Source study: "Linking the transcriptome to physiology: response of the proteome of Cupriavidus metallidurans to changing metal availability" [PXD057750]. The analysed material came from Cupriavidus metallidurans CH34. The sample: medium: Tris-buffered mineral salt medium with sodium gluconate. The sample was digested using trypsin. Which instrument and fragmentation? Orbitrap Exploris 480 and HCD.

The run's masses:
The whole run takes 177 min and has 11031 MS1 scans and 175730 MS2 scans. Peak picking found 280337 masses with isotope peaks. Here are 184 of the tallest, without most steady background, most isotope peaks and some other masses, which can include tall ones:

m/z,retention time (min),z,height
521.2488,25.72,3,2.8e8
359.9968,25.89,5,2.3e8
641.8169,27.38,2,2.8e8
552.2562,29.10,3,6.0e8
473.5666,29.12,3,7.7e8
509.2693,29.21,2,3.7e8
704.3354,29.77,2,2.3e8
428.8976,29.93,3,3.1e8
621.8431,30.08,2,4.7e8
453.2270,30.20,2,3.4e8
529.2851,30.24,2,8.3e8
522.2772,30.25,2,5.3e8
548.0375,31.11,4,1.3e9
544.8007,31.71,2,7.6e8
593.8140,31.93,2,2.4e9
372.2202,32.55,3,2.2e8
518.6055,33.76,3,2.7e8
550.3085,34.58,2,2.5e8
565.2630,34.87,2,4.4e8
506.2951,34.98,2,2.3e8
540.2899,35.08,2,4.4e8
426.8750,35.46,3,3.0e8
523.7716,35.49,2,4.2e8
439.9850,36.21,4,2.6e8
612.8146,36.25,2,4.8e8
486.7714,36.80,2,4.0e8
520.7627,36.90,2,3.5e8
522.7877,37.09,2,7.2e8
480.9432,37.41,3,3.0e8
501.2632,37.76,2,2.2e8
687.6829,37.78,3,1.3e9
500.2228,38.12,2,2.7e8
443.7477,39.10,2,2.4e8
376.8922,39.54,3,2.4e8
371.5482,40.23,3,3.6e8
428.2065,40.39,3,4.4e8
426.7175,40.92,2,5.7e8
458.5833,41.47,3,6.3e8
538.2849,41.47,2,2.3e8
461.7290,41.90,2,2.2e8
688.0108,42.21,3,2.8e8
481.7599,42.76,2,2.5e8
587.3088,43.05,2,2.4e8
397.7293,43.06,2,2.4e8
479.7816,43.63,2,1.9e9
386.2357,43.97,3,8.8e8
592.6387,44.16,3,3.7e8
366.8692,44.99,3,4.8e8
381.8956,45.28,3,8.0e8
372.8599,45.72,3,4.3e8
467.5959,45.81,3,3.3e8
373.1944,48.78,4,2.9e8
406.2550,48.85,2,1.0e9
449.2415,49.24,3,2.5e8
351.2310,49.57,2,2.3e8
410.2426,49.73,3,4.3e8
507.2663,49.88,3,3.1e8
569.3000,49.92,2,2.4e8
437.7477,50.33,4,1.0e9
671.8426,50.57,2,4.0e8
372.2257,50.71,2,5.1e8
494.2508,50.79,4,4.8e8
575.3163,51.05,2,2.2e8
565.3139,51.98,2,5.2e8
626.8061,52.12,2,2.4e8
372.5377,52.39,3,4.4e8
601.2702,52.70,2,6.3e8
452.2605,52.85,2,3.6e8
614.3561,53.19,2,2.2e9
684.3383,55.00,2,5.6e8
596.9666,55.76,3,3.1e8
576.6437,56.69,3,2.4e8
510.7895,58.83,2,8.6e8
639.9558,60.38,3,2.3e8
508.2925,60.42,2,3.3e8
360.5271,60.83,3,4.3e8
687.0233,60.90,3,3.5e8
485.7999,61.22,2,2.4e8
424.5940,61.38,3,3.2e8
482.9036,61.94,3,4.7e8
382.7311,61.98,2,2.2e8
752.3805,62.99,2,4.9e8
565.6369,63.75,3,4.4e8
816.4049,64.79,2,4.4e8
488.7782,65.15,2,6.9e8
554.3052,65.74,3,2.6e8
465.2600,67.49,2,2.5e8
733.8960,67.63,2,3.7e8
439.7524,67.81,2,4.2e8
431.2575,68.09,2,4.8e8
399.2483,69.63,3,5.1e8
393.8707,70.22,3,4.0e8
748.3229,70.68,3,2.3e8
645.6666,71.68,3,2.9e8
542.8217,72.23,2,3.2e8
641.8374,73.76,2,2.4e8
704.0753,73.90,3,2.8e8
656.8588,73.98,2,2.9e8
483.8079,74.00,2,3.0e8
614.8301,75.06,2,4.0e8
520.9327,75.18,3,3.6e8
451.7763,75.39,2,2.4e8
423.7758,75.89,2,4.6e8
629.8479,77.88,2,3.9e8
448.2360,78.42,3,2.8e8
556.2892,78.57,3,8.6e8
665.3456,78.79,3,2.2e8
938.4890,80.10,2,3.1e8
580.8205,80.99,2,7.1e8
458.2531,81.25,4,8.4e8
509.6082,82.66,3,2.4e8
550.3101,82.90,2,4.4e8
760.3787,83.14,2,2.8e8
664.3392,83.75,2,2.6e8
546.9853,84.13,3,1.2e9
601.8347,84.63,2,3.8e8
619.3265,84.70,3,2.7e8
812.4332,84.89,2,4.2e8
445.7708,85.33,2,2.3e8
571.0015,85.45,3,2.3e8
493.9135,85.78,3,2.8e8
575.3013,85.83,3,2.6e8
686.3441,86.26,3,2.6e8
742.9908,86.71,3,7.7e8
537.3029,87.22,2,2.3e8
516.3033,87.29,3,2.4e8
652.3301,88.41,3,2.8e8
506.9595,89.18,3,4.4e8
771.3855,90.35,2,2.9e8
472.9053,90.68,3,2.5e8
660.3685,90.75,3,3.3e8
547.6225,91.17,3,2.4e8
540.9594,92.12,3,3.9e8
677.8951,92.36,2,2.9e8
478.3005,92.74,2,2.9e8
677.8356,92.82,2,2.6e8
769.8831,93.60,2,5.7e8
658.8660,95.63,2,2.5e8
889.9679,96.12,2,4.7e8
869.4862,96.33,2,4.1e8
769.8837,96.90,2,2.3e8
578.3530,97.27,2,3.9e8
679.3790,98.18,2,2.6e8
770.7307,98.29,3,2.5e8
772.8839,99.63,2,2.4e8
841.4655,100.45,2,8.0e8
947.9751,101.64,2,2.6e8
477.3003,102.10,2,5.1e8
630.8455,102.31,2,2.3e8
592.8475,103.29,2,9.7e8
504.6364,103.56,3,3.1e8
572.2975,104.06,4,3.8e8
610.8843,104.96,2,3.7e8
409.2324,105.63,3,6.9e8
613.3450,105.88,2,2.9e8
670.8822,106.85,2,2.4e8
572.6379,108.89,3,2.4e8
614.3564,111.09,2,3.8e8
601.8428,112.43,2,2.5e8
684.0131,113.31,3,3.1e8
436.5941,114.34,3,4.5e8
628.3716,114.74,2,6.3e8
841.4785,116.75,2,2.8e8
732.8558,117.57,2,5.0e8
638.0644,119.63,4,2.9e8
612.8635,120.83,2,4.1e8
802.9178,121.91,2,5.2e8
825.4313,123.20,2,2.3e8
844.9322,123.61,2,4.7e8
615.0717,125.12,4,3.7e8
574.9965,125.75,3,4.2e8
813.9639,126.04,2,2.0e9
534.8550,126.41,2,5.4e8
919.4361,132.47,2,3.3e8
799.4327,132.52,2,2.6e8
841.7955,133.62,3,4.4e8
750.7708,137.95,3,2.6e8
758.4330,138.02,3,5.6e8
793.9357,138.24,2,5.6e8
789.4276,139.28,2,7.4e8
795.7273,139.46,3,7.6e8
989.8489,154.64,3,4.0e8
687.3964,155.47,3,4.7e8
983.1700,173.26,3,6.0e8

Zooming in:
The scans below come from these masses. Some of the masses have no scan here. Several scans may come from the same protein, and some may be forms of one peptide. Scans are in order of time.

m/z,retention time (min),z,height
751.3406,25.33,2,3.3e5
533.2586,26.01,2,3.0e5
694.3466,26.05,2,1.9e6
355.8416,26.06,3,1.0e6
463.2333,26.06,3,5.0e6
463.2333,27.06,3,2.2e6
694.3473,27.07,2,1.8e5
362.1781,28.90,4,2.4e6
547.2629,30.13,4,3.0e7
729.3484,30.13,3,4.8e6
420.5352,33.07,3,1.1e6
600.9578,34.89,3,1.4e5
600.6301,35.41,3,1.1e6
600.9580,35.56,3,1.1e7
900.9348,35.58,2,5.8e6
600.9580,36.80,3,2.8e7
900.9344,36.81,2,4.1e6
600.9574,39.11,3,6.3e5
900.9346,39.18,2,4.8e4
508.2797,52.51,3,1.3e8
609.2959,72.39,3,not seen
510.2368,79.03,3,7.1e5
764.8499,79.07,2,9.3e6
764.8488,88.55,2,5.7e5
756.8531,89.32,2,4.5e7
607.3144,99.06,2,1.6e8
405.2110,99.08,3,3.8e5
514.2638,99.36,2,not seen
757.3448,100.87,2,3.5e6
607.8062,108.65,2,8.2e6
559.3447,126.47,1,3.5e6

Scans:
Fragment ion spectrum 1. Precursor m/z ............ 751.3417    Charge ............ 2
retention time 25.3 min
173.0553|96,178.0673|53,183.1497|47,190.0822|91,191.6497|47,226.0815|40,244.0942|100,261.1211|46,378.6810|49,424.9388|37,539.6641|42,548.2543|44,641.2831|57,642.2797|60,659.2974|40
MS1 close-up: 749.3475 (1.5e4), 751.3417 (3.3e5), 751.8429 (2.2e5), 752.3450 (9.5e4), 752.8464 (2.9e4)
Rank 1: QKDTDAPIENEAGN
Chance of being right: 90%
From: Peptidyl-prolyl cis-trans isomerase (ppiB, Q1LPF8)
Fragment annotation: y2 = 190.0822; y3 = 261.1211; b6 = 659.2974; b7++ = 378.6810; y2-NH3 = 173.0553; y3-NH3 = 244.0942; b6-H2O = 641.2831; b6-NH3 = 642.2797; b10-NH3++ = 548.2543

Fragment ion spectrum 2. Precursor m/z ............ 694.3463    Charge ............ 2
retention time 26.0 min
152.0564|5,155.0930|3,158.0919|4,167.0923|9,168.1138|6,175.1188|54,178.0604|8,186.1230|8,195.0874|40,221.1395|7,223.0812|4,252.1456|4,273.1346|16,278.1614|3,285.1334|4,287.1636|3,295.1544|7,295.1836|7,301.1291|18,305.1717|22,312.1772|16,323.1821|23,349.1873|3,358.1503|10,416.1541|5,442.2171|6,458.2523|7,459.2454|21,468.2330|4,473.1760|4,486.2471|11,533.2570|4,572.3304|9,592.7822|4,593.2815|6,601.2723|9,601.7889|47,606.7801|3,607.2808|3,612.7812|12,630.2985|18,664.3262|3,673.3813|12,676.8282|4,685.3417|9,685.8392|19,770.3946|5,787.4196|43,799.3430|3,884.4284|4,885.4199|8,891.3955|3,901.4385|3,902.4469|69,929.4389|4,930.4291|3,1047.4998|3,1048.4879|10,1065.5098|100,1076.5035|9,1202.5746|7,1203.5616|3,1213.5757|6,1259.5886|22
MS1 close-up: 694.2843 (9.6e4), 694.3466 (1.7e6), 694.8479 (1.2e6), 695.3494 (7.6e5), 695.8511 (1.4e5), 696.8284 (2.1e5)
Rank 1: KGHYDNTIFHR
Chance of being right: 99%
From: Peptidyl-prolyl cis-trans isomerase (ppiB, Q1LPF8)
Fragment annotation: y1 = 175.1188; y2 = 312.1772; y3 = 459.2454; y4 = 572.3304; y5 = 673.3813; y6 = 787.4196; y7 = 902.4469; y8 = 1065.5098; y8++ = 533.2570; y9 = 1202.5746; y9++ = 601.7889; y10 = 1259.5886; y10++ = 630.2985; b2 = 186.1230; b3 = 323.1821; b4 = 486.2471; b5 = 601.2723; b8 = 929.4389; b9 = 1076.5035; b10 = 1213.5757; y1-NH3 = 158.0919; y2-NH3 = 295.1544; y3-NH3 = 442.2171; y6-NH3 = 770.3946; y7-H2O = 884.4284; y7-NH3 = 885.4199; y8-H2O = 1047.4998; y8-NH3 = 1048.4879; y9-H2O++ = 592.7822; b2-H2O = 168.1138; b3-H2O = 305.1717; b4-H2O = 468.2330; b7-NH3 = 799.3430; a3 = 295.1836; a4 = 458.2523; precursor-H2O++ = 685.3417; precursor-NH3++ = 685.8392; GH-CO internal = 167.0923; GH internal = 195.0874; HY-CO internal = 273.1346; FH internal = 285.1334; HY internal = 301.1291; GHY internal = 358.1503; HYD internal = 416.1541; GHYD internal = 473.1760

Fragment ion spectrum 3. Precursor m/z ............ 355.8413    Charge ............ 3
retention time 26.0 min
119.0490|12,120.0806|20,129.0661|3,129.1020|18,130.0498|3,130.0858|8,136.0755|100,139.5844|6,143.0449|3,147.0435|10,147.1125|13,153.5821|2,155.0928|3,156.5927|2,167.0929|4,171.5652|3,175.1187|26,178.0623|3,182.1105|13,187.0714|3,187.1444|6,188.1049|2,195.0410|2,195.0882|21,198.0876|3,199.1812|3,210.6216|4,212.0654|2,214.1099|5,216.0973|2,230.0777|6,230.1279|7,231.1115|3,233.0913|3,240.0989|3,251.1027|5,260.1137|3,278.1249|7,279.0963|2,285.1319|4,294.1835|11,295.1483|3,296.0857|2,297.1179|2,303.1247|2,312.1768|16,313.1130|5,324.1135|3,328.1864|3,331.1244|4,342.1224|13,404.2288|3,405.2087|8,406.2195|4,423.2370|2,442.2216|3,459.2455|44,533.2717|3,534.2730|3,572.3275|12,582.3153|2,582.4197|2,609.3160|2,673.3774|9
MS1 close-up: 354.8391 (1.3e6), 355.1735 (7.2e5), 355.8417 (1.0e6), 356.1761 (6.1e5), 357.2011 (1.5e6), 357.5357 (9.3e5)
Against scan 2, the neutral mass is about 322.18 Da lighter. The two peak together, so the shorter may have broken off the longer in the ion source. The peaks in common include scan 2's y1, y2, y3, y4 and y5. Shifted by that mass: that scan's b5 to 279.0963 (b2 here).
Rank 1: YDNTIFHR
Chance of being right: 99%
From: Peptidyl-prolyl cis-trans isomerase (ppiB, Q1LPF8)
Fragment annotation: y1 = 175.1187; y2 = 312.1768; y2++ = 156.5927; y3 = 459.2455; y3++ = 230.1279; y4 = 572.3275; y5 = 673.3774; b2 = 279.0963; y2-NH3 = 295.1483; y3-NH3 = 442.2216; y5-H2O++ = 328.1864; a2 = 251.1027; NT-H2O internal = 198.0876; NT internal = 216.0973; DN internal = 230.0777; FH internal = 285.1319; DNT-H2O internal = 313.1130; DNT internal = 331.1244; imm F = 120.0806; imm Y = 136.0755

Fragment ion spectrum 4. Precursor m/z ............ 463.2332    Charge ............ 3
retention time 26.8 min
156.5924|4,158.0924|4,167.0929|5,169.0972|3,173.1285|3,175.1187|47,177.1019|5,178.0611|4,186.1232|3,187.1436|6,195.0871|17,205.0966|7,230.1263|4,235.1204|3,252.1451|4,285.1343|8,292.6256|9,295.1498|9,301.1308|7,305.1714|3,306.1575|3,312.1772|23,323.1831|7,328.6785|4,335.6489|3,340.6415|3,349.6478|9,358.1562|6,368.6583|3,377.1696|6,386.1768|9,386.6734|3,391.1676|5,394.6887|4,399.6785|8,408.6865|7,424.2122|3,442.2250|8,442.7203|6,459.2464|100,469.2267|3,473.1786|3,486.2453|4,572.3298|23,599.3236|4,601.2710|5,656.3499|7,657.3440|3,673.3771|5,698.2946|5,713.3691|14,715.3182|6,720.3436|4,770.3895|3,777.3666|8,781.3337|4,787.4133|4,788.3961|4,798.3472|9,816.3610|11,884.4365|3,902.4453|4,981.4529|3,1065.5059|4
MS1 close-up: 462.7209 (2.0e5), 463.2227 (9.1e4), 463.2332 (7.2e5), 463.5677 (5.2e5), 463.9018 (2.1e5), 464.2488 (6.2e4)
The same neutral mass as scan 2, in a different charge state. The peaks in common include scan 2's y1, y2, y3, y4, y5, y6, y7 and y8.
Rank 1: KGHYDNTIFHR
Chance of being right: 99%
From: Peptidyl-prolyl cis-trans isomerase (ppiB, Q1LPF8)
Fragment annotation: y1 = 175.1187; y2 = 312.1772; y2++ = 156.5924; y3 = 459.2464; y3++ = 230.1263; y4 = 572.3298; y5 = 673.3771; y6 = 787.4133; y7 = 902.4453; y8 = 1065.5059; b2 = 186.1232; b3 = 323.1831; b4 = 486.2453; b5 = 601.2710; b6 = 715.3182; b7 = 816.3610; b7++ = 408.6865; y1-NH3 = 158.0924; y2-NH3 = 295.1498; y5-NH3 = 656.3499; y5-NH3++ = 328.6785; y6-NH3 = 770.3895; y7-H2O = 884.4365; y7-H2O++ = 442.7203; b2-NH3 = 169.0972; b3-H2O = 305.1714; b3-NH3 = 306.1575; b5-NH3++ = 292.6256; b6-NH3 = 698.2946; b6-NH3++ = 349.6478; b7-H2O = 798.3472; b7-H2O++ = 399.6785; GH-CO internal = 167.0929; GH internal = 195.0871; FH internal = 285.1343; HY internal = 301.1308; GHYD internal = 473.1786

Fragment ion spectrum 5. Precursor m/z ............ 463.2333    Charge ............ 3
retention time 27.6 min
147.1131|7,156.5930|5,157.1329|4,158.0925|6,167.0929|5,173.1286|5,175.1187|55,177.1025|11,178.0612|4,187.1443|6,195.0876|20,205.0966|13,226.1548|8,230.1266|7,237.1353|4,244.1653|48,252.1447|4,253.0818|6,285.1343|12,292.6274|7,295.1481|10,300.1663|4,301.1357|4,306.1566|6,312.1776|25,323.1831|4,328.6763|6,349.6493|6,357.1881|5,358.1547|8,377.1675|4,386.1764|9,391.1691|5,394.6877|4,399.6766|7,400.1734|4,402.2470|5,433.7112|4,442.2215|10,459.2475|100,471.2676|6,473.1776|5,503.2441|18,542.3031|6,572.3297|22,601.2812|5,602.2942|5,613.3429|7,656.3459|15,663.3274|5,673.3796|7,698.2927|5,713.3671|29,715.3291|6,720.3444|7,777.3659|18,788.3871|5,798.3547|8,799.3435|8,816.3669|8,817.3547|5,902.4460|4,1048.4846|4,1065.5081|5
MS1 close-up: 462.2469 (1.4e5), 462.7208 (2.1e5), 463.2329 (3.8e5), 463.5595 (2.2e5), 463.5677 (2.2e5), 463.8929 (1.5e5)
Same neutral mass as scan 2, in a different charge state, but 2 min later. Recurring here: that scan's b5, y1, y2, y3, y4, y5, y7 and y8.
Rank 1: KGHYDNTIFHR
Chance of being right: 99%
From: Peptidyl-prolyl cis-trans isomerase (ppiB, Q1LPF8)
Fragment annotation: y1 = 175.1187; y2 = 312.1776; y2++ = 156.5930; y3 = 459.2475; y3++ = 230.1266; y4 = 572.3297; y5 = 673.3796; y7 = 902.4460; y8 = 1065.5081; b3 = 323.1831; b5 = 601.2812; b5++ = 301.1357; b6 = 715.3291; b6++ = 358.1547; b7 = 816.3669; y1-NH3 = 158.0925; y2-NH3 = 295.1481; y3-NH3 = 442.2215; y5-NH3 = 656.3459; y5-NH3++ = 328.6763; y8-NH3 = 1048.4846; b3-NH3 = 306.1566; b5-NH3++ = 292.6274; b6-NH3 = 698.2927; b6-NH3++ = 349.6493; b7-H2O = 798.3547; b7-NH3 = 799.3435; b7-H2O++ = 399.6766; b7-NH3++ = 400.1734; GH-CO internal = 167.0929; GH internal = 195.0876; FH internal = 285.1343; GHYD internal = 473.1776

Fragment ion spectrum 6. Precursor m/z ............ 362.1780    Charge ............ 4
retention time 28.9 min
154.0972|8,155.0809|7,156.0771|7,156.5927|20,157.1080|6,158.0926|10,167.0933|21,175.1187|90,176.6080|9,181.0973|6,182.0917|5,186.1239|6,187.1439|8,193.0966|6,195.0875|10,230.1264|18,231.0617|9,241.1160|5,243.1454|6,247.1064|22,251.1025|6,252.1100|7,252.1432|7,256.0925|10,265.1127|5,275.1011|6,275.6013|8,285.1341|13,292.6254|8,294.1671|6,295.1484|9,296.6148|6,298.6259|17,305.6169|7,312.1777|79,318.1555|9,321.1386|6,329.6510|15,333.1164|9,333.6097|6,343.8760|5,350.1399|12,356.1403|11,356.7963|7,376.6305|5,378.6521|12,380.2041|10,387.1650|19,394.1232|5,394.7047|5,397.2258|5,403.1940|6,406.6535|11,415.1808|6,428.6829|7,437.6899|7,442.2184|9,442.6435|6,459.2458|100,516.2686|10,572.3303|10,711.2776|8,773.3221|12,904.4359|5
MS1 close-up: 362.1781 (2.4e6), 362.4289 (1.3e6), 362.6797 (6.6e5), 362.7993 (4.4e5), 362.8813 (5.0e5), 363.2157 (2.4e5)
Relative to scan 5, the neutral mass is about 58.00 Da heavier. The peaks in common include that scan's y1, y2, y2++, y3, y3++ and y4. Shifted by that mass, divided by the ion's charge: scan 5's b6 to 773.3221, b6++ to 387.1650.
Rank 1: K(+58.01)GHYDNTIFHR
Chance of being right: 60%
From: Peptidyl-prolyl cis-trans isomerase (ppiB, Q1LPF8), if the peptide is right
Fragment annotation: y1 = 175.1187; y2 = 312.1777; y2++ = 156.5927; y3 = 459.2458; y3++ = 230.1264; y4 = 572.3303; b4+++ = 182.0917; b6 = 773.3221; b6++ = 387.1650; b7++ = 437.6899; y1-H2O = 157.1080; y1-NH3 = 158.0926; y2-H2O = 294.1671; y2-NH3 = 295.1484; y3-NH3 = 442.2184; b5-H2O++ = 321.1386; b6-NH3++ = 378.6521; b7-H2O++ = 428.6829; GH-CO internal = 167.0933; GH internal = 195.0875; FH internal = 285.1341

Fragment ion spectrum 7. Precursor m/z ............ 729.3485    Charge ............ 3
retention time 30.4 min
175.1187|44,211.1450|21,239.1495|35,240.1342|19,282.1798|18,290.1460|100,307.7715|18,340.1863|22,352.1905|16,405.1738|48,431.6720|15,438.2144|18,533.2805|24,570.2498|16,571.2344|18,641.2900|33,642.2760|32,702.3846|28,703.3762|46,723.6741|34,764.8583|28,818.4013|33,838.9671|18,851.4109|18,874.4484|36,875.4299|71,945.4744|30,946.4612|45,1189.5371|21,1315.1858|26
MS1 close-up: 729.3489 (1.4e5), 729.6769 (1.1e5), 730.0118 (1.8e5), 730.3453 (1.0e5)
Rank 1: QKDTDAPIENEAGNGLKN(+0.98)DR
Chance of being right: 90%
From: Peptidyl-prolyl cis-trans isomerase (ppiB, Q1LPF8)
Fragment annotation: y1 = 175.1187; y2 = 290.1460; y3 = 405.1738; y6 = 703.3762; y6++ = 352.1905; y8 = 874.4484; y9 = 945.4744; b2-H2O = 239.1495; b2-NH3 = 240.1342; b5-H2O = 570.2498; b5-NH3 = 571.2344; b6-H2O = 641.2900; b6-NH3 = 642.2760; precursor-NH3+++ = 723.6741; PI internal = 211.1450; API internal = 282.1798; PIE internal = 340.1863

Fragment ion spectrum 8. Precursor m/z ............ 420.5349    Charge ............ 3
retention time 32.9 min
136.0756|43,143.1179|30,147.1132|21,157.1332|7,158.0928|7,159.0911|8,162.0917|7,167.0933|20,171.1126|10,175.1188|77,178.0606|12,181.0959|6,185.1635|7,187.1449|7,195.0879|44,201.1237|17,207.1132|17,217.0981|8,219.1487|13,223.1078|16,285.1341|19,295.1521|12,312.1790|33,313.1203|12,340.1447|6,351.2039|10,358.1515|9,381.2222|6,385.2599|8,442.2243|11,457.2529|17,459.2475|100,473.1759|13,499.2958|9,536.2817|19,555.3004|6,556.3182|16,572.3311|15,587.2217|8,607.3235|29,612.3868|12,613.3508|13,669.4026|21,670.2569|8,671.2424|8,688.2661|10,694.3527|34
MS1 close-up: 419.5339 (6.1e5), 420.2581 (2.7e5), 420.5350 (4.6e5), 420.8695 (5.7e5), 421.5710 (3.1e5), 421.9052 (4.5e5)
Relative to scan 4, this peptide measures about 128.09 Da lighter. Shared peaks include scan 4's y1, y2, y3 and y4. Shifted by that mass: that scan's b3 to 195.0879 (b2 here), b4 to 358.1515 (b3 here), b5 to 473.1759 (b4 here), b6 to 587.2217 (b5 here), b7 to 688.2661 (b6 here).
Rank 1: GHYDNTIFHR
Chance of being right: 99%
From: Peptidyl-prolyl cis-trans isomerase (ppiB, Q1LPF8)
Fragment annotation: y1 = 175.1188; y2 = 312.1790; y3 = 459.2475; y4 = 572.3311; b2 = 195.0879; b3 = 358.1515; b4 = 473.1759; b5 = 587.2217; b6 = 688.2661; y1-NH3 = 158.0928; y2-NH3 = 295.1521; y3-NH3 = 442.2243; y4-NH3 = 555.3004; b3-H2O = 340.1447; b6-H2O = 670.2569; b6-NH3 = 671.2424; a2 = 167.0933; FH internal = 285.1341; imm Y = 136.0756
Probable second peptide in the scan: FSAGQGFK (2+), giving y1 = 147.1132; y3 = 351.2039; y5 = 536.2817; y6 = 607.3235; y7 = 694.3527

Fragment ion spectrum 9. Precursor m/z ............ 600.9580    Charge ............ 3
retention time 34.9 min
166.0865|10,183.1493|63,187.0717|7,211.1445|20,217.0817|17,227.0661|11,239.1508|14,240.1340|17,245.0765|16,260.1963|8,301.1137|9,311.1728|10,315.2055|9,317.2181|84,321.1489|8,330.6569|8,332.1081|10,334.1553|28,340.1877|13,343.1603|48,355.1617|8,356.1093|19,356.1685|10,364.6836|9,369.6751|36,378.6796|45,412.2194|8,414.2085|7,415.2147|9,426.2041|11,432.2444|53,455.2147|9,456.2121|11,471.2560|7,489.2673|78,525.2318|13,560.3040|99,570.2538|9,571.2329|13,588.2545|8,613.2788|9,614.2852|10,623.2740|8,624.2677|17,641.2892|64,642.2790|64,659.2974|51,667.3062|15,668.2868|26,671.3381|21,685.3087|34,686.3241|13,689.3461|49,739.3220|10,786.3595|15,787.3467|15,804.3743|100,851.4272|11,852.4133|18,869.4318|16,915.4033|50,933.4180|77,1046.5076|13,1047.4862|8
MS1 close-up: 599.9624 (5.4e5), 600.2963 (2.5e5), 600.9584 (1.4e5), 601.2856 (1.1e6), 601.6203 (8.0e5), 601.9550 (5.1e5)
Relative to scan 1, this peptide measures about 299.18 Da heavier. The peaks in common include scan 1's b6 and b7++. Moved by the same mass: scan 1's y2 to 489.2673 (y5 here), y3 to 560.3040 (y6 here).
Rank 1: QKDTDAPIENEAGN(+0.98)GLK
Chance of being right: 99%
From: Peptidyl-prolyl cis-trans isomerase (ppiB, Q1LPF8)
Fragment annotation: y2 = 260.1963; y3 = 317.2181; y4 = 432.2444; y5 = 489.2673; y6 = 560.3040; y7 = 689.3461; b5 = 588.2545; b6 = 659.2974; b7++ = 378.6796; b8 = 869.4318; b13++ = 685.3087; y4-NH3 = 415.2147; y7-H2O = 671.3381; y8-NH3 = 786.3595; y9-NH3 = 915.4033; b2-H2O = 239.1508; b2-NH3 = 240.1340; b3-NH3 = 355.1617; b4-NH3 = 456.2121; b5-H2O = 570.2538; b5-NH3 = 571.2329; b6-H2O = 641.2892; b6-NH3 = 642.2790; b6-H2O++ = 321.1489; b7-NH3 = 739.3220; b7-H2O++ = 369.6751; b8-H2O = 851.4272; b8-NH3 = 852.4133; PI-CO internal = 183.1493; DA internal = 187.0717; PI internal = 211.1445; DT internal = 217.0817; AGN(+0.98)G internal = 301.1137; DTD internal = 332.1081; PIE internal = 340.1877; GN(+0.98)GL internal = 343.1603

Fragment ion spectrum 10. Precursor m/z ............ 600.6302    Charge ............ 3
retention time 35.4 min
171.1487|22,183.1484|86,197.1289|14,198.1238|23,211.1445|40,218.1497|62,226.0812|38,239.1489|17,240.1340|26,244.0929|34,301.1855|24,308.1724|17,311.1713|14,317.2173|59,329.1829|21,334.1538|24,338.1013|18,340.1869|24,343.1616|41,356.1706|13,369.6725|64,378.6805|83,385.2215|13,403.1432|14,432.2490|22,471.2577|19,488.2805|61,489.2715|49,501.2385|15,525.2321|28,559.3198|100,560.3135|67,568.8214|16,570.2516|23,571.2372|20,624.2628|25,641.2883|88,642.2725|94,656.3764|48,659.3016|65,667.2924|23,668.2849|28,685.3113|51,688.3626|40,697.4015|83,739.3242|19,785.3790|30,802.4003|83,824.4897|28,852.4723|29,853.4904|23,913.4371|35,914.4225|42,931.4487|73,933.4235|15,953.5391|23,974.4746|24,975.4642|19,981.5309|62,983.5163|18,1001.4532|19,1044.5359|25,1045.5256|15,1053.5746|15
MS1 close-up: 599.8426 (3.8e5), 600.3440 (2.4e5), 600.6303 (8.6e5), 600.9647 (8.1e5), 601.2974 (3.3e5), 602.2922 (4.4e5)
Relative to scan 9, the neutral mass is about 0.98 Da lighter. Recurring here: scan 9's b6, b7++, b13++ and y3. Moved by the same mass: scan 9's y5 to 488.2805, y6 to 559.3198, y7 to 688.3626.
Rank 1: QKDTDAPIENEAGNGLK
Chance of being right: 99%
From: Peptidyl-prolyl cis-trans isomerase (ppiB, Q1LPF8)
Fragment annotation: y3 = 317.2173; y5 = 488.2805; y6 = 559.3198; y7 = 688.3626; y8 = 802.4003; y9 = 931.4487; y10 = 1044.5359; b6 = 659.3016; b7++ = 378.6805; b13++ = 685.3113; y5-NH3 = 471.2577; y8-NH3 = 785.3790; y9-H2O = 913.4371; y9-NH3 = 914.4225; b2-H2O = 239.1489; b2-NH3 = 240.1340; b5-H2O = 570.2516; b5-NH3 = 571.2372; b6-H2O = 641.2883; b6-NH3 = 642.2725; b7-NH3 = 739.3242; b7-H2O++ = 369.6725; PI-CO internal = 183.1484; PI internal = 211.1445; EN-H2O internal = 226.0812; EN internal = 244.0929; PIE internal = 340.1869; DTDA internal = 403.1432

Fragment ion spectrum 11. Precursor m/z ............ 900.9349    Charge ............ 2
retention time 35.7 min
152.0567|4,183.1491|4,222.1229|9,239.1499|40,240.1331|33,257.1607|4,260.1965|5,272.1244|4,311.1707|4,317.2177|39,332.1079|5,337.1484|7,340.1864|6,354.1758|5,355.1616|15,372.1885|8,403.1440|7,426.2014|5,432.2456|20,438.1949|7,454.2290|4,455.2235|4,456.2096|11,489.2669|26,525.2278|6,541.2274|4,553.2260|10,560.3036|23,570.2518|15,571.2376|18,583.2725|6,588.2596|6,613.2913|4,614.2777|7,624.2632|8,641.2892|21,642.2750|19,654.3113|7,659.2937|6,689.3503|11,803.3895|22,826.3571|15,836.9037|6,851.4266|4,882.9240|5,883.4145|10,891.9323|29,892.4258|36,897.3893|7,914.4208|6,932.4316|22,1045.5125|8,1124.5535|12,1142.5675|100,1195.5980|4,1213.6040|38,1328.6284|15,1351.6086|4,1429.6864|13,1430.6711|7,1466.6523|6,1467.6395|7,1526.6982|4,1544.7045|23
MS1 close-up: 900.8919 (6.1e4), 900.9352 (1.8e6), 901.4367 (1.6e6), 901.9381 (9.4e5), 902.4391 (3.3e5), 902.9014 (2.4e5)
The same neutral mass as scan 9, at another charge. The peaks in common include that scan's b5, b6, y2, y3, y4, y5, y6 and y7.
Rank 1: QKDTDAPIENEAGN(+0.98)GLK
Chance of being right: 99%
From: Peptidyl-prolyl cis-trans isomerase (ppiB, Q1LPF8)
Fragment annotation: y2 = 260.1965; y3 = 317.2177; y4 = 432.2456; y5 = 489.2669; y6 = 560.3036; y7 = 689.3503; y8 = 803.3895; y9 = 932.4316; y10 = 1045.5125; y11 = 1142.5675; y12 = 1213.6040; y13 = 1328.6284; y14 = 1429.6864; y15 = 1544.7045; y16++ = 836.9037; b2 = 257.1607; b3 = 372.1885; b5 = 588.2596; b6 = 659.2937; y9-H2O = 914.4208; y11-H2O = 1124.5535; y12-H2O = 1195.5980; y15-H2O = 1526.6982; b2-H2O = 239.1499; b2-NH3 = 240.1331; b3-H2O = 354.1758; b3-NH3 = 355.1616; b4-H2O = 455.2235; b4-NH3 = 456.2096; b5-H2O = 570.2518; b5-NH3 = 571.2376; b6-H2O = 641.2892; b6-NH3 = 642.2750; b8-H2O = 851.4266; b13-H2O = 1351.6086; precursor-H2O++ = 891.9323; precursor-NH3++ = 892.4258; DTD internal = 332.1079; PIE internal = 340.1864; DTDA internal = 403.1440; PIEN internal = 454.2290; PIENE internal = 583.2725; PIENEA internal = 654.3113

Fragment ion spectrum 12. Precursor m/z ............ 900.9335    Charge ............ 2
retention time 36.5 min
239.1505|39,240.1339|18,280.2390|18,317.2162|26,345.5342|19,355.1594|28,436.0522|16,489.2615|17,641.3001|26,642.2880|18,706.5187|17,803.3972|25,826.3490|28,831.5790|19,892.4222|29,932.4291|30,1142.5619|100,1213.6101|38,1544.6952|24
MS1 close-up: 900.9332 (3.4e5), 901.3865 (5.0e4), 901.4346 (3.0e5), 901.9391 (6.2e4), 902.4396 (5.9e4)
The same precursor as scan 11. The peaks in common include scan 11's y3, y5, y8, y9, y11, y12 and y15.
Rank 1: QKDTDAPIENEAGN(+0.98)GLK
Chance of being right: 90%
From: Peptidyl-prolyl cis-trans isomerase (ppiB, Q1LPF8)
Fragment annotation: y3 = 317.2162; y5 = 489.2615; y8 = 803.3972; y9 = 932.4291; y11 = 1142.5619; y12 = 1213.6101; y15 = 1544.6952; b2-H2O = 239.1505; b2-NH3 = 240.1339; b3-NH3 = 355.1594; precursor-NH3++ = 892.4222

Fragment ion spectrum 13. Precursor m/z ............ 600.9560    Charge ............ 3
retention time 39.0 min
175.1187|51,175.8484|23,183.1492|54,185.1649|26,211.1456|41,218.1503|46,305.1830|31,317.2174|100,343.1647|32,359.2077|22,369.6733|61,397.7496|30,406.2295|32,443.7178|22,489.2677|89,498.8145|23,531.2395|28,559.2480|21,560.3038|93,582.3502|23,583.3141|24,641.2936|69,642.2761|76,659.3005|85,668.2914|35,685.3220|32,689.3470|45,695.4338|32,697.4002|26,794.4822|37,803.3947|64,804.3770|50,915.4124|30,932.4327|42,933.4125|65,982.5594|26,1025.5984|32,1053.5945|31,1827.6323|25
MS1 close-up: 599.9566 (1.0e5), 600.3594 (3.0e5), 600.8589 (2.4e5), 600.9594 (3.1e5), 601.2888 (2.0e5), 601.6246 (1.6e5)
The same precursor as scan 9, but 4 min later. Recurring here: scan 9's b6, b13++, y3, y5, y6 and y7.
Rank 1: QKDTDAPIENEAGN(+0.98)GLK
Chance of being right: 98%
From: Peptidyl-prolyl cis-trans isomerase (ppiB, Q1LPF8)
Fragment annotation: y3 = 317.2174; y5 = 489.2677; y6 = 560.3038; y7 = 689.3470; y8 = 803.3947; y9 = 932.4327; b6 = 659.3005; b13++ = 685.3220; y9-NH3 = 915.4124; b6-H2O = 641.2936; b6-NH3 = 642.2761; b7-H2O++ = 369.6733; PI-CO internal = 183.1492; PI internal = 211.1456

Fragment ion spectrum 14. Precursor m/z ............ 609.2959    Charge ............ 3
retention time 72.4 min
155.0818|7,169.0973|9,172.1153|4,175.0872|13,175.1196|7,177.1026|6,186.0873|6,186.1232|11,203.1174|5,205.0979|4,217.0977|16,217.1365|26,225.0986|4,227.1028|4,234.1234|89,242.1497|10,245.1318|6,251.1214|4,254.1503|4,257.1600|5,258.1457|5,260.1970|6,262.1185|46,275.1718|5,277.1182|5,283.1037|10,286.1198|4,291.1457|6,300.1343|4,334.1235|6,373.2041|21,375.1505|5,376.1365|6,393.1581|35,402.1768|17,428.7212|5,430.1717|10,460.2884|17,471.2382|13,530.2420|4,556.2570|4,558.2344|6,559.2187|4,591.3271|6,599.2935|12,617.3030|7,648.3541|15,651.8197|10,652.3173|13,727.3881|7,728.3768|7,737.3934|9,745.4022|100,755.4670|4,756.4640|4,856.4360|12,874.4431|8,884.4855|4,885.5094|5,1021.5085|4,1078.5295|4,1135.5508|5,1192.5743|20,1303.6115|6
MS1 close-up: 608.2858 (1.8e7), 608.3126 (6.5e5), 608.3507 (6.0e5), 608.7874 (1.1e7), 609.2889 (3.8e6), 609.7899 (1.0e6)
Rank 1: NFMIQGGGFEPGMK(+57.02)QK
Chance of being right: 90%
From: Peptidyl-prolyl cis-trans isomerase (ppiB, Q1LPF8)
Fragment annotation: y2 = 275.1718; y3 = 460.2884; y4 = 591.3271; y5 = 648.3541; y6 = 745.4022; y6++ = 373.2041; y7 = 874.4431; y8 = 1021.5085; y9 = 1078.5295; y10 = 1135.5508; y11 = 1192.5743; b2 = 262.1185; b3 = 393.1581; y2-H2O = 257.1600; y2-NH3 = 258.1457; y6-NH3 = 728.3768; y7-H2O = 856.4360; y7-H2O++ = 428.7212; y12-NH3 = 1303.6115; y12-H2O++ = 651.8197; b3-H2O = 375.1505; b3-NH3 = 376.1365; a2 = 234.1234; PG internal = 155.0818; GF-CO internal = 177.1026; QG internal = 186.0873; GF internal = 205.0979; MI-CO internal = 217.1365; EP internal = 227.1028; IQ internal = 242.1497; MI internal = 245.1318; FE internal = 277.1182; PGM internal = 286.1198; PGMK(+57.02) internal = 471.2382; PGMK(+57.02)Q internal = 599.2935; y12-H2O++ iso1 = 652.3173

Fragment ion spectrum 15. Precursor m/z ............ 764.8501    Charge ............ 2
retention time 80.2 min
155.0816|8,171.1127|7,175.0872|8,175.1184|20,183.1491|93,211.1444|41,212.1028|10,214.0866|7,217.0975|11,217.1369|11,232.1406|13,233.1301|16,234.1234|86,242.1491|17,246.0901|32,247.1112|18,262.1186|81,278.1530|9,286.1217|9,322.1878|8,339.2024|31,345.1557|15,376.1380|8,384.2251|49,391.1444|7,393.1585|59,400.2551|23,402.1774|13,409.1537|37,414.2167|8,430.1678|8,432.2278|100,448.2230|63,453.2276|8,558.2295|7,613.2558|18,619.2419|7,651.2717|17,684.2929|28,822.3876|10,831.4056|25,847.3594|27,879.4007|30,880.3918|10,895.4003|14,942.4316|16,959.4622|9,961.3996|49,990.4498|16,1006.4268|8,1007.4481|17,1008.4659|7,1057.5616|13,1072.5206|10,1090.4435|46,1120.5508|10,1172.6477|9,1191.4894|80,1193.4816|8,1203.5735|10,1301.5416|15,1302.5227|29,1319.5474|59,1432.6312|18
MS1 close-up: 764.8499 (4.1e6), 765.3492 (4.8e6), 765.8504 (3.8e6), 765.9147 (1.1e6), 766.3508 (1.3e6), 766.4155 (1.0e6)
Rank 1: NFM(+15.99)IQGGGFEPGMK
Chance of being right: 99%
From: Peptidyl-prolyl cis-trans isomerase (ppiB, Q1LPF8)
Fragment annotation: y2 = 278.1530; y4 = 432.2278; y8 = 822.3876; y9 = 879.4007; y11 = 1120.5508; b2 = 262.1186; b3 = 409.1537; y4-H2O = 414.2167; b3-CH4SO = 345.1557; b3-H2O = 391.1444; a2 = 234.1234; PGM internal = 286.1217

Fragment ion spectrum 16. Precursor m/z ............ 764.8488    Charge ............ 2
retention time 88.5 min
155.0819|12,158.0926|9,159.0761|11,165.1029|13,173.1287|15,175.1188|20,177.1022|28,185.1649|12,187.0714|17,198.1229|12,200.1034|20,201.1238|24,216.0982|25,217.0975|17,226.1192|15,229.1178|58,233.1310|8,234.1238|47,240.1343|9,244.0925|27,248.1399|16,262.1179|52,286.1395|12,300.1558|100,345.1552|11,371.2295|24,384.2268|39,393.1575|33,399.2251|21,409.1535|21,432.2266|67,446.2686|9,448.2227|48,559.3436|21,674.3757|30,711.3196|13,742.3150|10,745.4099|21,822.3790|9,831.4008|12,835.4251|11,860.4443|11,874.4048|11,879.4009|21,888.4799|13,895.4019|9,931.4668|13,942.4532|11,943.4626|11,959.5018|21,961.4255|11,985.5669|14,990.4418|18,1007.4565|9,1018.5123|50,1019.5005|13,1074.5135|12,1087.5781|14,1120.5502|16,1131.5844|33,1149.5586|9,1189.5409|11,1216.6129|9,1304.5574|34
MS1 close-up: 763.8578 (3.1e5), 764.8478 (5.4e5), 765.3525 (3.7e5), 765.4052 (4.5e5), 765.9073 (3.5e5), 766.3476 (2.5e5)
The same precursor as scan 15, but 8 min later. The peaks in common include scan 15's b2, b3, y4, y8, y9 and y11.
Rank 1: NFM(+15.99)IQGGGFEPGMK
Chance of being right: 90%
From: Peptidyl-prolyl cis-trans isomerase (ppiB, Q1LPF8)
Fragment annotation: y4 = 432.2266; y8 = 822.3790; y9 = 879.4009; y10 = 1007.4565; y11 = 1120.5502; b2 = 262.1179; b3 = 409.1535; y10-NH3 = 990.4418; b3-CH4SO = 345.1552; a2 = 234.1238

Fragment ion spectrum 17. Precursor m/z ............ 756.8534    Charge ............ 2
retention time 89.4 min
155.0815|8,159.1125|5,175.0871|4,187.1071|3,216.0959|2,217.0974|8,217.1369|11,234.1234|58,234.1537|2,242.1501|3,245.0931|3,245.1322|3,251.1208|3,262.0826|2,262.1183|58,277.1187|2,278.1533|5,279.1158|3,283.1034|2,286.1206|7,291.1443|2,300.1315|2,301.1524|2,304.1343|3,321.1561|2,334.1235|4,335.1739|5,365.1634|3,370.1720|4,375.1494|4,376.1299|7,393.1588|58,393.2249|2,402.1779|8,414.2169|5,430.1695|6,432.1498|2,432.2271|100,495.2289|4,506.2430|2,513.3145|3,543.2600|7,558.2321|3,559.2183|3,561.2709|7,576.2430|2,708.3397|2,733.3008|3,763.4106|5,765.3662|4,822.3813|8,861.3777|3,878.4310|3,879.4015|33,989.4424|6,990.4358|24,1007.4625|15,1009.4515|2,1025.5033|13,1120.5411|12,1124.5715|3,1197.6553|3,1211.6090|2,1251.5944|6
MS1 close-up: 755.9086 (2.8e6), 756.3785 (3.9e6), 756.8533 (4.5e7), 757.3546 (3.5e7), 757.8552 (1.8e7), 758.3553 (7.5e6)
Compared with scan 16, this peptide measures about 15.99 Da lighter. Shared peaks include scan 16's b2, y4, y8, y9, y10 and y11. Shifted by that mass: scan 16's b3 to 393.1588.
Rank 1: NFMIQGGGFEPGMK
Chance of being right: 99%
From: Peptidyl-prolyl cis-trans isomerase (ppiB, Q1LPF8)
Fragment annotation: y2 = 278.1533; y3 = 335.1739; y4 = 432.2271; y5 = 561.2709; y6 = 708.3397; y7 = 765.3662; y8 = 822.3813; y9 = 879.4015; y10 = 1007.4625; y11 = 1120.5411; y12 = 1251.5944; b2 = 262.1183; b3 = 393.1588; b4 = 506.2430; y4-H2O = 414.2169; y5-H2O = 543.2600; y10-H2O = 989.4424; y10-NH3 = 990.4358; y10-H2O++ = 495.2289; b2-NH3 = 245.0931; b3-H2O = 375.1494; b3-NH3 = 376.1299; a2 = 234.1234; a3 = 365.1634; PG internal = 155.0815; MI-CO internal = 217.1369; IQ internal = 242.1501; MI internal = 245.1322; FM-CO internal = 251.1208; FE internal = 277.1187; FM internal = 279.1158; PGM internal = 286.1206; QGGG internal = 300.1315

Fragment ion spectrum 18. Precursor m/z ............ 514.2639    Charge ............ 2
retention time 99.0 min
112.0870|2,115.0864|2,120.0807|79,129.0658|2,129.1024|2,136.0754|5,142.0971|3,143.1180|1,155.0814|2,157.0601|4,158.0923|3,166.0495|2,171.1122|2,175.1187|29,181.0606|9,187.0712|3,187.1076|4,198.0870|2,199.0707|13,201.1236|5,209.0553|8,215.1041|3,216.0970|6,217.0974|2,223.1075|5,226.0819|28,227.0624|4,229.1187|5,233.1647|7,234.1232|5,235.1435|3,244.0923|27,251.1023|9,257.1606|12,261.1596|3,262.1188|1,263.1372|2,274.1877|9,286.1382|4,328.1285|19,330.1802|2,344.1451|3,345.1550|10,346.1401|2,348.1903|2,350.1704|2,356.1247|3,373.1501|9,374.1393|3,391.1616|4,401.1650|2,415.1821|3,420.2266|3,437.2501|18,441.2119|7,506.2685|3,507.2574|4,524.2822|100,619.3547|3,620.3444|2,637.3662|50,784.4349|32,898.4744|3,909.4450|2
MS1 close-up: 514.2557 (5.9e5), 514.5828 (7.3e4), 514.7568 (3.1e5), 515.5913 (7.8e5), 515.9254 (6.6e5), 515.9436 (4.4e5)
Rank 1: ENFLSYVR
Chance of being right: 99%
From: Peptidyl-prolyl cis-trans isomerase (ppiB, Q1LPF8)
Fragment annotation: y1 = 175.1187; y2 = 274.1877; y3 = 437.2501; y4 = 524.2822; y5 = 637.3662; y6 = 784.4349; y7 = 898.4744; b2 = 244.0923; b3 = 391.1616; y1-NH3 = 158.0923; y2-NH3 = 257.1606; y3-NH3 = 420.2266; y4-H2O = 506.2685; y4-NH3 = 507.2574; y5-H2O = 619.3547; y5-NH3 = 620.3444; b2-H2O = 226.0819; b3-H2O = 373.1501; a2 = 216.0970; LS internal = 201.1236; SY-CO internal = 223.1075; FL-CO internal = 233.1647; NF-CO internal = 234.1232; YV-CO internal = 235.1435; SY internal = 251.1023; FL internal = 261.1596; NF internal = 262.1188; YV internal = 263.1372; FLS-H2O internal = 330.1802; FLS internal = 348.1903; SYV internal = 350.1704; imm R-NH3 = 112.0870; imm F = 120.0807; imm Y = 136.0754

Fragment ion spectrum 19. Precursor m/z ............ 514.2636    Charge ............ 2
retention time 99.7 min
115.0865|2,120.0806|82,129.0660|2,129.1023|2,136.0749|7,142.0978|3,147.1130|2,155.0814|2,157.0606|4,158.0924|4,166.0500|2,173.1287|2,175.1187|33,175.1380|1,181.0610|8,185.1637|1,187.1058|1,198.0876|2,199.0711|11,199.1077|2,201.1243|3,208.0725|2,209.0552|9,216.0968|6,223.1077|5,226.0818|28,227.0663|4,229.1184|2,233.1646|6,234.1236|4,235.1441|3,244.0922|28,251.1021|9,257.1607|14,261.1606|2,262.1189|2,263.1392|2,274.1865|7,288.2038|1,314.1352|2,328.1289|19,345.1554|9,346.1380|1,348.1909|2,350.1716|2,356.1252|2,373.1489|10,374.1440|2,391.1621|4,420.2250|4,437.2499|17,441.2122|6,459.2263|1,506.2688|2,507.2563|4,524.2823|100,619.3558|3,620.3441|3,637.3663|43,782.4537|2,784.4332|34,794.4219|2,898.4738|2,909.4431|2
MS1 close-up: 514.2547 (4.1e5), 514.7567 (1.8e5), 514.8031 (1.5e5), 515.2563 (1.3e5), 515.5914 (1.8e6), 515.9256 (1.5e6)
Same precursor as scan 18. Shared peaks include that scan's b3, y1, y2, y3, y4, y5, y6 and y7.
Rank 1: ENFLSYVR
Chance of being right: 99%
From: Peptidyl-prolyl cis-trans isomerase (ppiB, Q1LPF8)
Fragment annotation: y1 = 175.1187; y2 = 274.1865; y3 = 437.2499; y4 = 524.2823; y5 = 637.3663; y6 = 784.4332; y7 = 898.4738; b2 = 244.0922; b3 = 391.1621; y1-NH3 = 158.0924; y2-NH3 = 257.1607; y3-NH3 = 420.2250; y4-H2O = 506.2688; y4-NH3 = 507.2563; y5-H2O = 619.3558; y5-NH3 = 620.3441; b2-H2O = 226.0818; b2-NH3 = 227.0663; b3-H2O = 373.1489; a2 = 216.0968; LS-CO internal = 173.1287; LS internal = 201.1243; SY-CO internal = 223.1077; FL-CO internal = 233.1646; NF-CO internal = 234.1236; YV-CO internal = 235.1441; SY internal = 251.1021; FL internal = 261.1606; NF internal = 262.1189; YV internal = 263.1392; FLS internal = 348.1909; SYV internal = 350.1716; imm F = 120.0806; imm Y = 136.0749

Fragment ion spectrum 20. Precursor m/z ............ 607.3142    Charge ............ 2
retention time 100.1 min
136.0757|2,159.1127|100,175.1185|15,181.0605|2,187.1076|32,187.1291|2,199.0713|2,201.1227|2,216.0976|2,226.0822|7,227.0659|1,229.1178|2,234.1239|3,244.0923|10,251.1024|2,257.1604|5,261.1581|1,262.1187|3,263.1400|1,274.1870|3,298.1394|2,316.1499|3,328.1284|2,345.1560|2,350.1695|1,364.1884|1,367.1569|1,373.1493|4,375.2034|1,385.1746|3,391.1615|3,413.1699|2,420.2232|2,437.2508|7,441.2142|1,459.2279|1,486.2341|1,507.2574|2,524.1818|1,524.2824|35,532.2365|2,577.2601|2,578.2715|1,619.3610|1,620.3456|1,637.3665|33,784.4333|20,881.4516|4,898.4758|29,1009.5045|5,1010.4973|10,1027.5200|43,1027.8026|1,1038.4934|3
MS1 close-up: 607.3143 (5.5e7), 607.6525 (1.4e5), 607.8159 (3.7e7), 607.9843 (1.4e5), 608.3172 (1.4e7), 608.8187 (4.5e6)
Compared with scan 18, the neutral mass is about 186.10 Da heavier. The peaks in common include scan 18's y1, y2, y3, y4, y5, y6 and y7. Moved by the same mass: scan 18's b3 to 577.2601 (b5 here).
Rank 1: SVENFLSYVR
Chance of being right: 99%
From: Peptidyl-prolyl cis-trans isomerase (ppiB, Q1LPF8)
Fragment annotation: y1 = 175.1185; y2 = 274.1870; y3 = 437.2508; y4 = 524.2824; y5 = 637.3665; y6 = 784.4333; y7 = 898.4758; y8 = 1027.5200; b2 = 187.1076; b3 = 316.1499; b5 = 577.2601; y2-NH3 = 257.1604; y3-NH3 = 420.2232; y4-NH3 = 507.2574; y5-H2O = 619.3610; y5-NH3 = 620.3456; y7-NH3 = 881.4516; y8-H2O = 1009.5045; y8-NH3 = 1010.4973; b3-H2O = 298.1394; b4-NH3 = 413.1699; a2 = 159.1127; LS internal = 201.1227; EN-CO internal = 216.0976; EN-H2O internal = 226.0822; VE internal = 229.1178; NF-CO internal = 234.1239; EN internal = 244.0923; SY internal = 251.1024; FL internal = 261.1581; NF internal = 262.1187; YV internal = 263.1400; SYV internal = 350.1695; LSY internal = 364.1884; ENF-H2O internal = 373.1493; NFL internal = 375.2034; ENF internal = 391.1615; imm Y = 136.0757

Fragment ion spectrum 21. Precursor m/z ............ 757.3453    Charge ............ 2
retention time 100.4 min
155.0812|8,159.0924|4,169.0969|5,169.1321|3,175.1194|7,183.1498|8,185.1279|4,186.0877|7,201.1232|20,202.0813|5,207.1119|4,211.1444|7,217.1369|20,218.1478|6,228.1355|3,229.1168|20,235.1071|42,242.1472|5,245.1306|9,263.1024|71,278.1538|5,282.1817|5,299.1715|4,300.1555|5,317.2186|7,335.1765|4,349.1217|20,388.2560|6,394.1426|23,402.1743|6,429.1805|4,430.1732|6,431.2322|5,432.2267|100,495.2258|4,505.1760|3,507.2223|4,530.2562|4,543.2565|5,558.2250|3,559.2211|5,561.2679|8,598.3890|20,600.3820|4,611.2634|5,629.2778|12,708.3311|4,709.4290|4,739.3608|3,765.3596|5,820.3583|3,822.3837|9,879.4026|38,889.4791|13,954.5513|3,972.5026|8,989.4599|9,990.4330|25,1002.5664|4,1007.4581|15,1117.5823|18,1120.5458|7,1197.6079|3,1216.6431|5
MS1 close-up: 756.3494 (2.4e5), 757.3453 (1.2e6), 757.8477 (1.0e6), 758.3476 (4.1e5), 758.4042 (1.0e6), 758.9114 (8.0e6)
Compared with scan 17, the neutral mass is about 0.98 Da heavier. Shared peaks include scan 17's y4, y5, y6, y7, y8, y9, y10 and y11. Moved by the same mass: scan 17's b2 to 263.1024, b3 to 394.1426, b4 to 507.2223.
Rank 1: N(+0.98)FMIQGGGFEPGMK
Chance of being right: 99%
From: Peptidyl-prolyl cis-trans isomerase (ppiB, Q1LPF8)
Fragment annotation: y2 = 278.1538; y3 = 335.1765; y4 = 432.2267; y5 = 561.2679; y6 = 708.3311; y7 = 765.3596; y8 = 822.3837; y9 = 879.4026; y10 = 1007.4581; y11 = 1120.5458; b2 = 263.1024; b3 = 394.1426; b4 = 507.2223; y5-H2O = 543.2565; y10-H2O = 989.4599; y10-NH3 = 990.4330; y10-H2O++ = 495.2258; a2 = 235.1071; PG internal = 155.0812; QG internal = 186.0877; MI-CO internal = 217.1369; MI internal = 245.1306; IQG internal = 299.1715

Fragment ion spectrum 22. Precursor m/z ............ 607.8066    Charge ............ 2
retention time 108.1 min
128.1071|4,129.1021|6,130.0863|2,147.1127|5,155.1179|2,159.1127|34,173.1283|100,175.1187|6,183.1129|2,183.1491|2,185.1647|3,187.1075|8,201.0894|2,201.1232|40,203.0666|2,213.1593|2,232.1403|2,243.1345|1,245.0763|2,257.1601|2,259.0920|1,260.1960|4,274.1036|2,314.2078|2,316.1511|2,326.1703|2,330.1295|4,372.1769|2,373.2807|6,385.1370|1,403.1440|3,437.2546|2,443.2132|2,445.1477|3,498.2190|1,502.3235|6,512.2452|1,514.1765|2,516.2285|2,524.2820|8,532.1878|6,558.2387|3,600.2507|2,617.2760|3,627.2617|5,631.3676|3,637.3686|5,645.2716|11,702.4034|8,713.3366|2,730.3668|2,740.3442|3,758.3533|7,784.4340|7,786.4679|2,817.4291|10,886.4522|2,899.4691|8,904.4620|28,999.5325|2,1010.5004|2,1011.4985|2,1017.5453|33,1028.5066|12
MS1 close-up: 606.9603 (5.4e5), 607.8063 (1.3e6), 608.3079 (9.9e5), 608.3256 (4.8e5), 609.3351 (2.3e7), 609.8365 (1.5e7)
Against scan 20, this peptide measures about 0.98 Da heavier. The peaks in common include scan 20's b2, b3, y1, y3, y4, y5 and y6. Moved by the same mass: scan 20's y7 to 899.4691, y8 to 1028.5066.
Rank 1: SVEN(+0.98)FLSYVR
Chance of being right: 99%
From: Peptidyl-prolyl cis-trans isomerase (ppiB, Q1LPF8)
Fragment annotation: y1 = 175.1187; y3 = 437.2546; y4 = 524.2820; y5 = 637.3686; y6 = 784.4340; y7 = 899.4691; y8 = 1028.5066; b2 = 187.1075; b3 = 316.1511; y2-NH3 = 257.1601; y8-H2O = 1010.5004; a2 = 159.1127; y8-H2O iso1 = 1011.4985

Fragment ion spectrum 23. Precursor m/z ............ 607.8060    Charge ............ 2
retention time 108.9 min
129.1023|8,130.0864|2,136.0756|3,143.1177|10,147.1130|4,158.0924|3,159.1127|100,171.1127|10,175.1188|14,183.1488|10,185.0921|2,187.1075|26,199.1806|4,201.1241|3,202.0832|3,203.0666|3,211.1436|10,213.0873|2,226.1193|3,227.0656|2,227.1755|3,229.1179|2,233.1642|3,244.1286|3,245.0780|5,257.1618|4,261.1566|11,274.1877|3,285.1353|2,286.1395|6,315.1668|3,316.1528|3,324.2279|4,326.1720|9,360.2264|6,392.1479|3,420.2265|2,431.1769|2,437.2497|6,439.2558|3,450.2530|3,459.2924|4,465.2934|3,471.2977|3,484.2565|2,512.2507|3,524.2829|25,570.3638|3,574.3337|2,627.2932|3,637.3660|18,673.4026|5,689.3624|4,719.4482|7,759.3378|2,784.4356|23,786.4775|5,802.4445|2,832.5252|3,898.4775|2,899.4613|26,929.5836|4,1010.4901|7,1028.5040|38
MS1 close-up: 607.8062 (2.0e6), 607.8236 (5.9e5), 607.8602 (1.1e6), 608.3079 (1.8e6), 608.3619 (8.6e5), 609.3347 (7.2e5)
The same precursor as scan 22. Shared peaks include scan 22's b3, y1, y3, y4, y5, y6, y7 and y8.
Rank 1: SVEN(+0.98)FLSYVR
Chance of being right: 99%
From: Peptidyl-prolyl cis-trans isomerase (ppiB, Q1LPF8)
Fragment annotation: y1 = 175.1188; y2 = 274.1877; y3 = 437.2497; y4 = 524.2829; y5 = 637.3660; y6 = 784.4356; y7 = 899.4613; y8 = 1028.5040; b2 = 187.1075; b3 = 316.1528; b4 = 431.1769; y1-NH3 = 158.0924; y2-NH3 = 257.1618; y3-NH3 = 420.2265; y8-H2O = 1010.4901; a2 = 159.1127; LS internal = 201.1241; EN(+0.98)-H2O internal = 227.0656; VE internal = 229.1179; EN(+0.98) internal = 245.0780; EN(+0.98)F internal = 392.1479; imm Y = 136.0756

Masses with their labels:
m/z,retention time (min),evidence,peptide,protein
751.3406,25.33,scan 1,QKDTDAPIENEAGN,ppiB
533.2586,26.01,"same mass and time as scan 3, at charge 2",YDNTIFHR,ppiB
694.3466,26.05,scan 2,KGHYDNTIFHR,ppiB
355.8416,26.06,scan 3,YDNTIFHR,ppiB
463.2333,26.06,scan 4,KGHYDNTIFHR,ppiB
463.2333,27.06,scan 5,KGHYDNTIFHR,ppiB
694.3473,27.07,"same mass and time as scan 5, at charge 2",KGHYDNTIFHR,ppiB
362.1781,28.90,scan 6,K(+58.01)GHYDNTIFHR (uncertain),"ppiB, if the peptide is right"
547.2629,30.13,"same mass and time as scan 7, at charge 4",QKDTDAPIENEAGNGLKN(+0.98)DR,ppiB
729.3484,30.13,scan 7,QKDTDAPIENEAGNGLKN(+0.98)DR,ppiB
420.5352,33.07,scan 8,GHYDNTIFHR,ppiB
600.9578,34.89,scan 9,QKDTDAPIENEAGN(+0.98)GLK,ppiB
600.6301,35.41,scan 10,QKDTDAPIENEAGNGLK,ppiB
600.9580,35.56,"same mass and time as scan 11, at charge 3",QKDTDAPIENEAGN(+0.98)GLK,ppiB
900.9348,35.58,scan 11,QKDTDAPIENEAGN(+0.98)GLK,ppiB
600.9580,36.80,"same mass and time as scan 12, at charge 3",QKDTDAPIENEAGN(+0.98)GLK,ppiB
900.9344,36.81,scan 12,QKDTDAPIENEAGN(+0.98)GLK,ppiB
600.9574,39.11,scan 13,QKDTDAPIENEAGN(+0.98)GLK,ppiB
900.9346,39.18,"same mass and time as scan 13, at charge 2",QKDTDAPIENEAGN(+0.98)GLK,ppiB
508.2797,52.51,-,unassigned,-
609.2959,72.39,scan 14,NFMIQGGGFEPGMK(+57.02)QK,ppiB
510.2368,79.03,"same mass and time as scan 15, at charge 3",NFM(+15.99)IQGGGFEPGMK,ppiB
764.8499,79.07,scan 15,NFM(+15.99)IQGGGFEPGMK,ppiB
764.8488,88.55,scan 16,NFM(+15.99)IQGGGFEPGMK,ppiB
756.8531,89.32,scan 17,NFMIQGGGFEPGMK,ppiB
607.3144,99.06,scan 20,SVENFLSYVR,ppiB
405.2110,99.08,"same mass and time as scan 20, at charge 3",SVENFLSYVR,ppiB
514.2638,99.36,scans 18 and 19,ENFLSYVR,ppiB
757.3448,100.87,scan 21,N(+0.98)FMIQGGGFEPGMK,ppiB
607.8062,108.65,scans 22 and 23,SVEN(+0.98)FLSYVR,ppiB
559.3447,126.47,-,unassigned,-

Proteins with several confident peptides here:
- Scans 1, 2, 3, 4, 5, 7, 8, 9, 10, 11, 12, 13, 14, 15, 16, 17, 18, 19, 20, 21, 22 and 23: 10 peptides of Peptidyl-prolyl cis-trans isomerase (ppiB, Q1LPF8). These scans cover residues 25-45 and 49-82 of its 166 residues. Scan 6 may belong here too.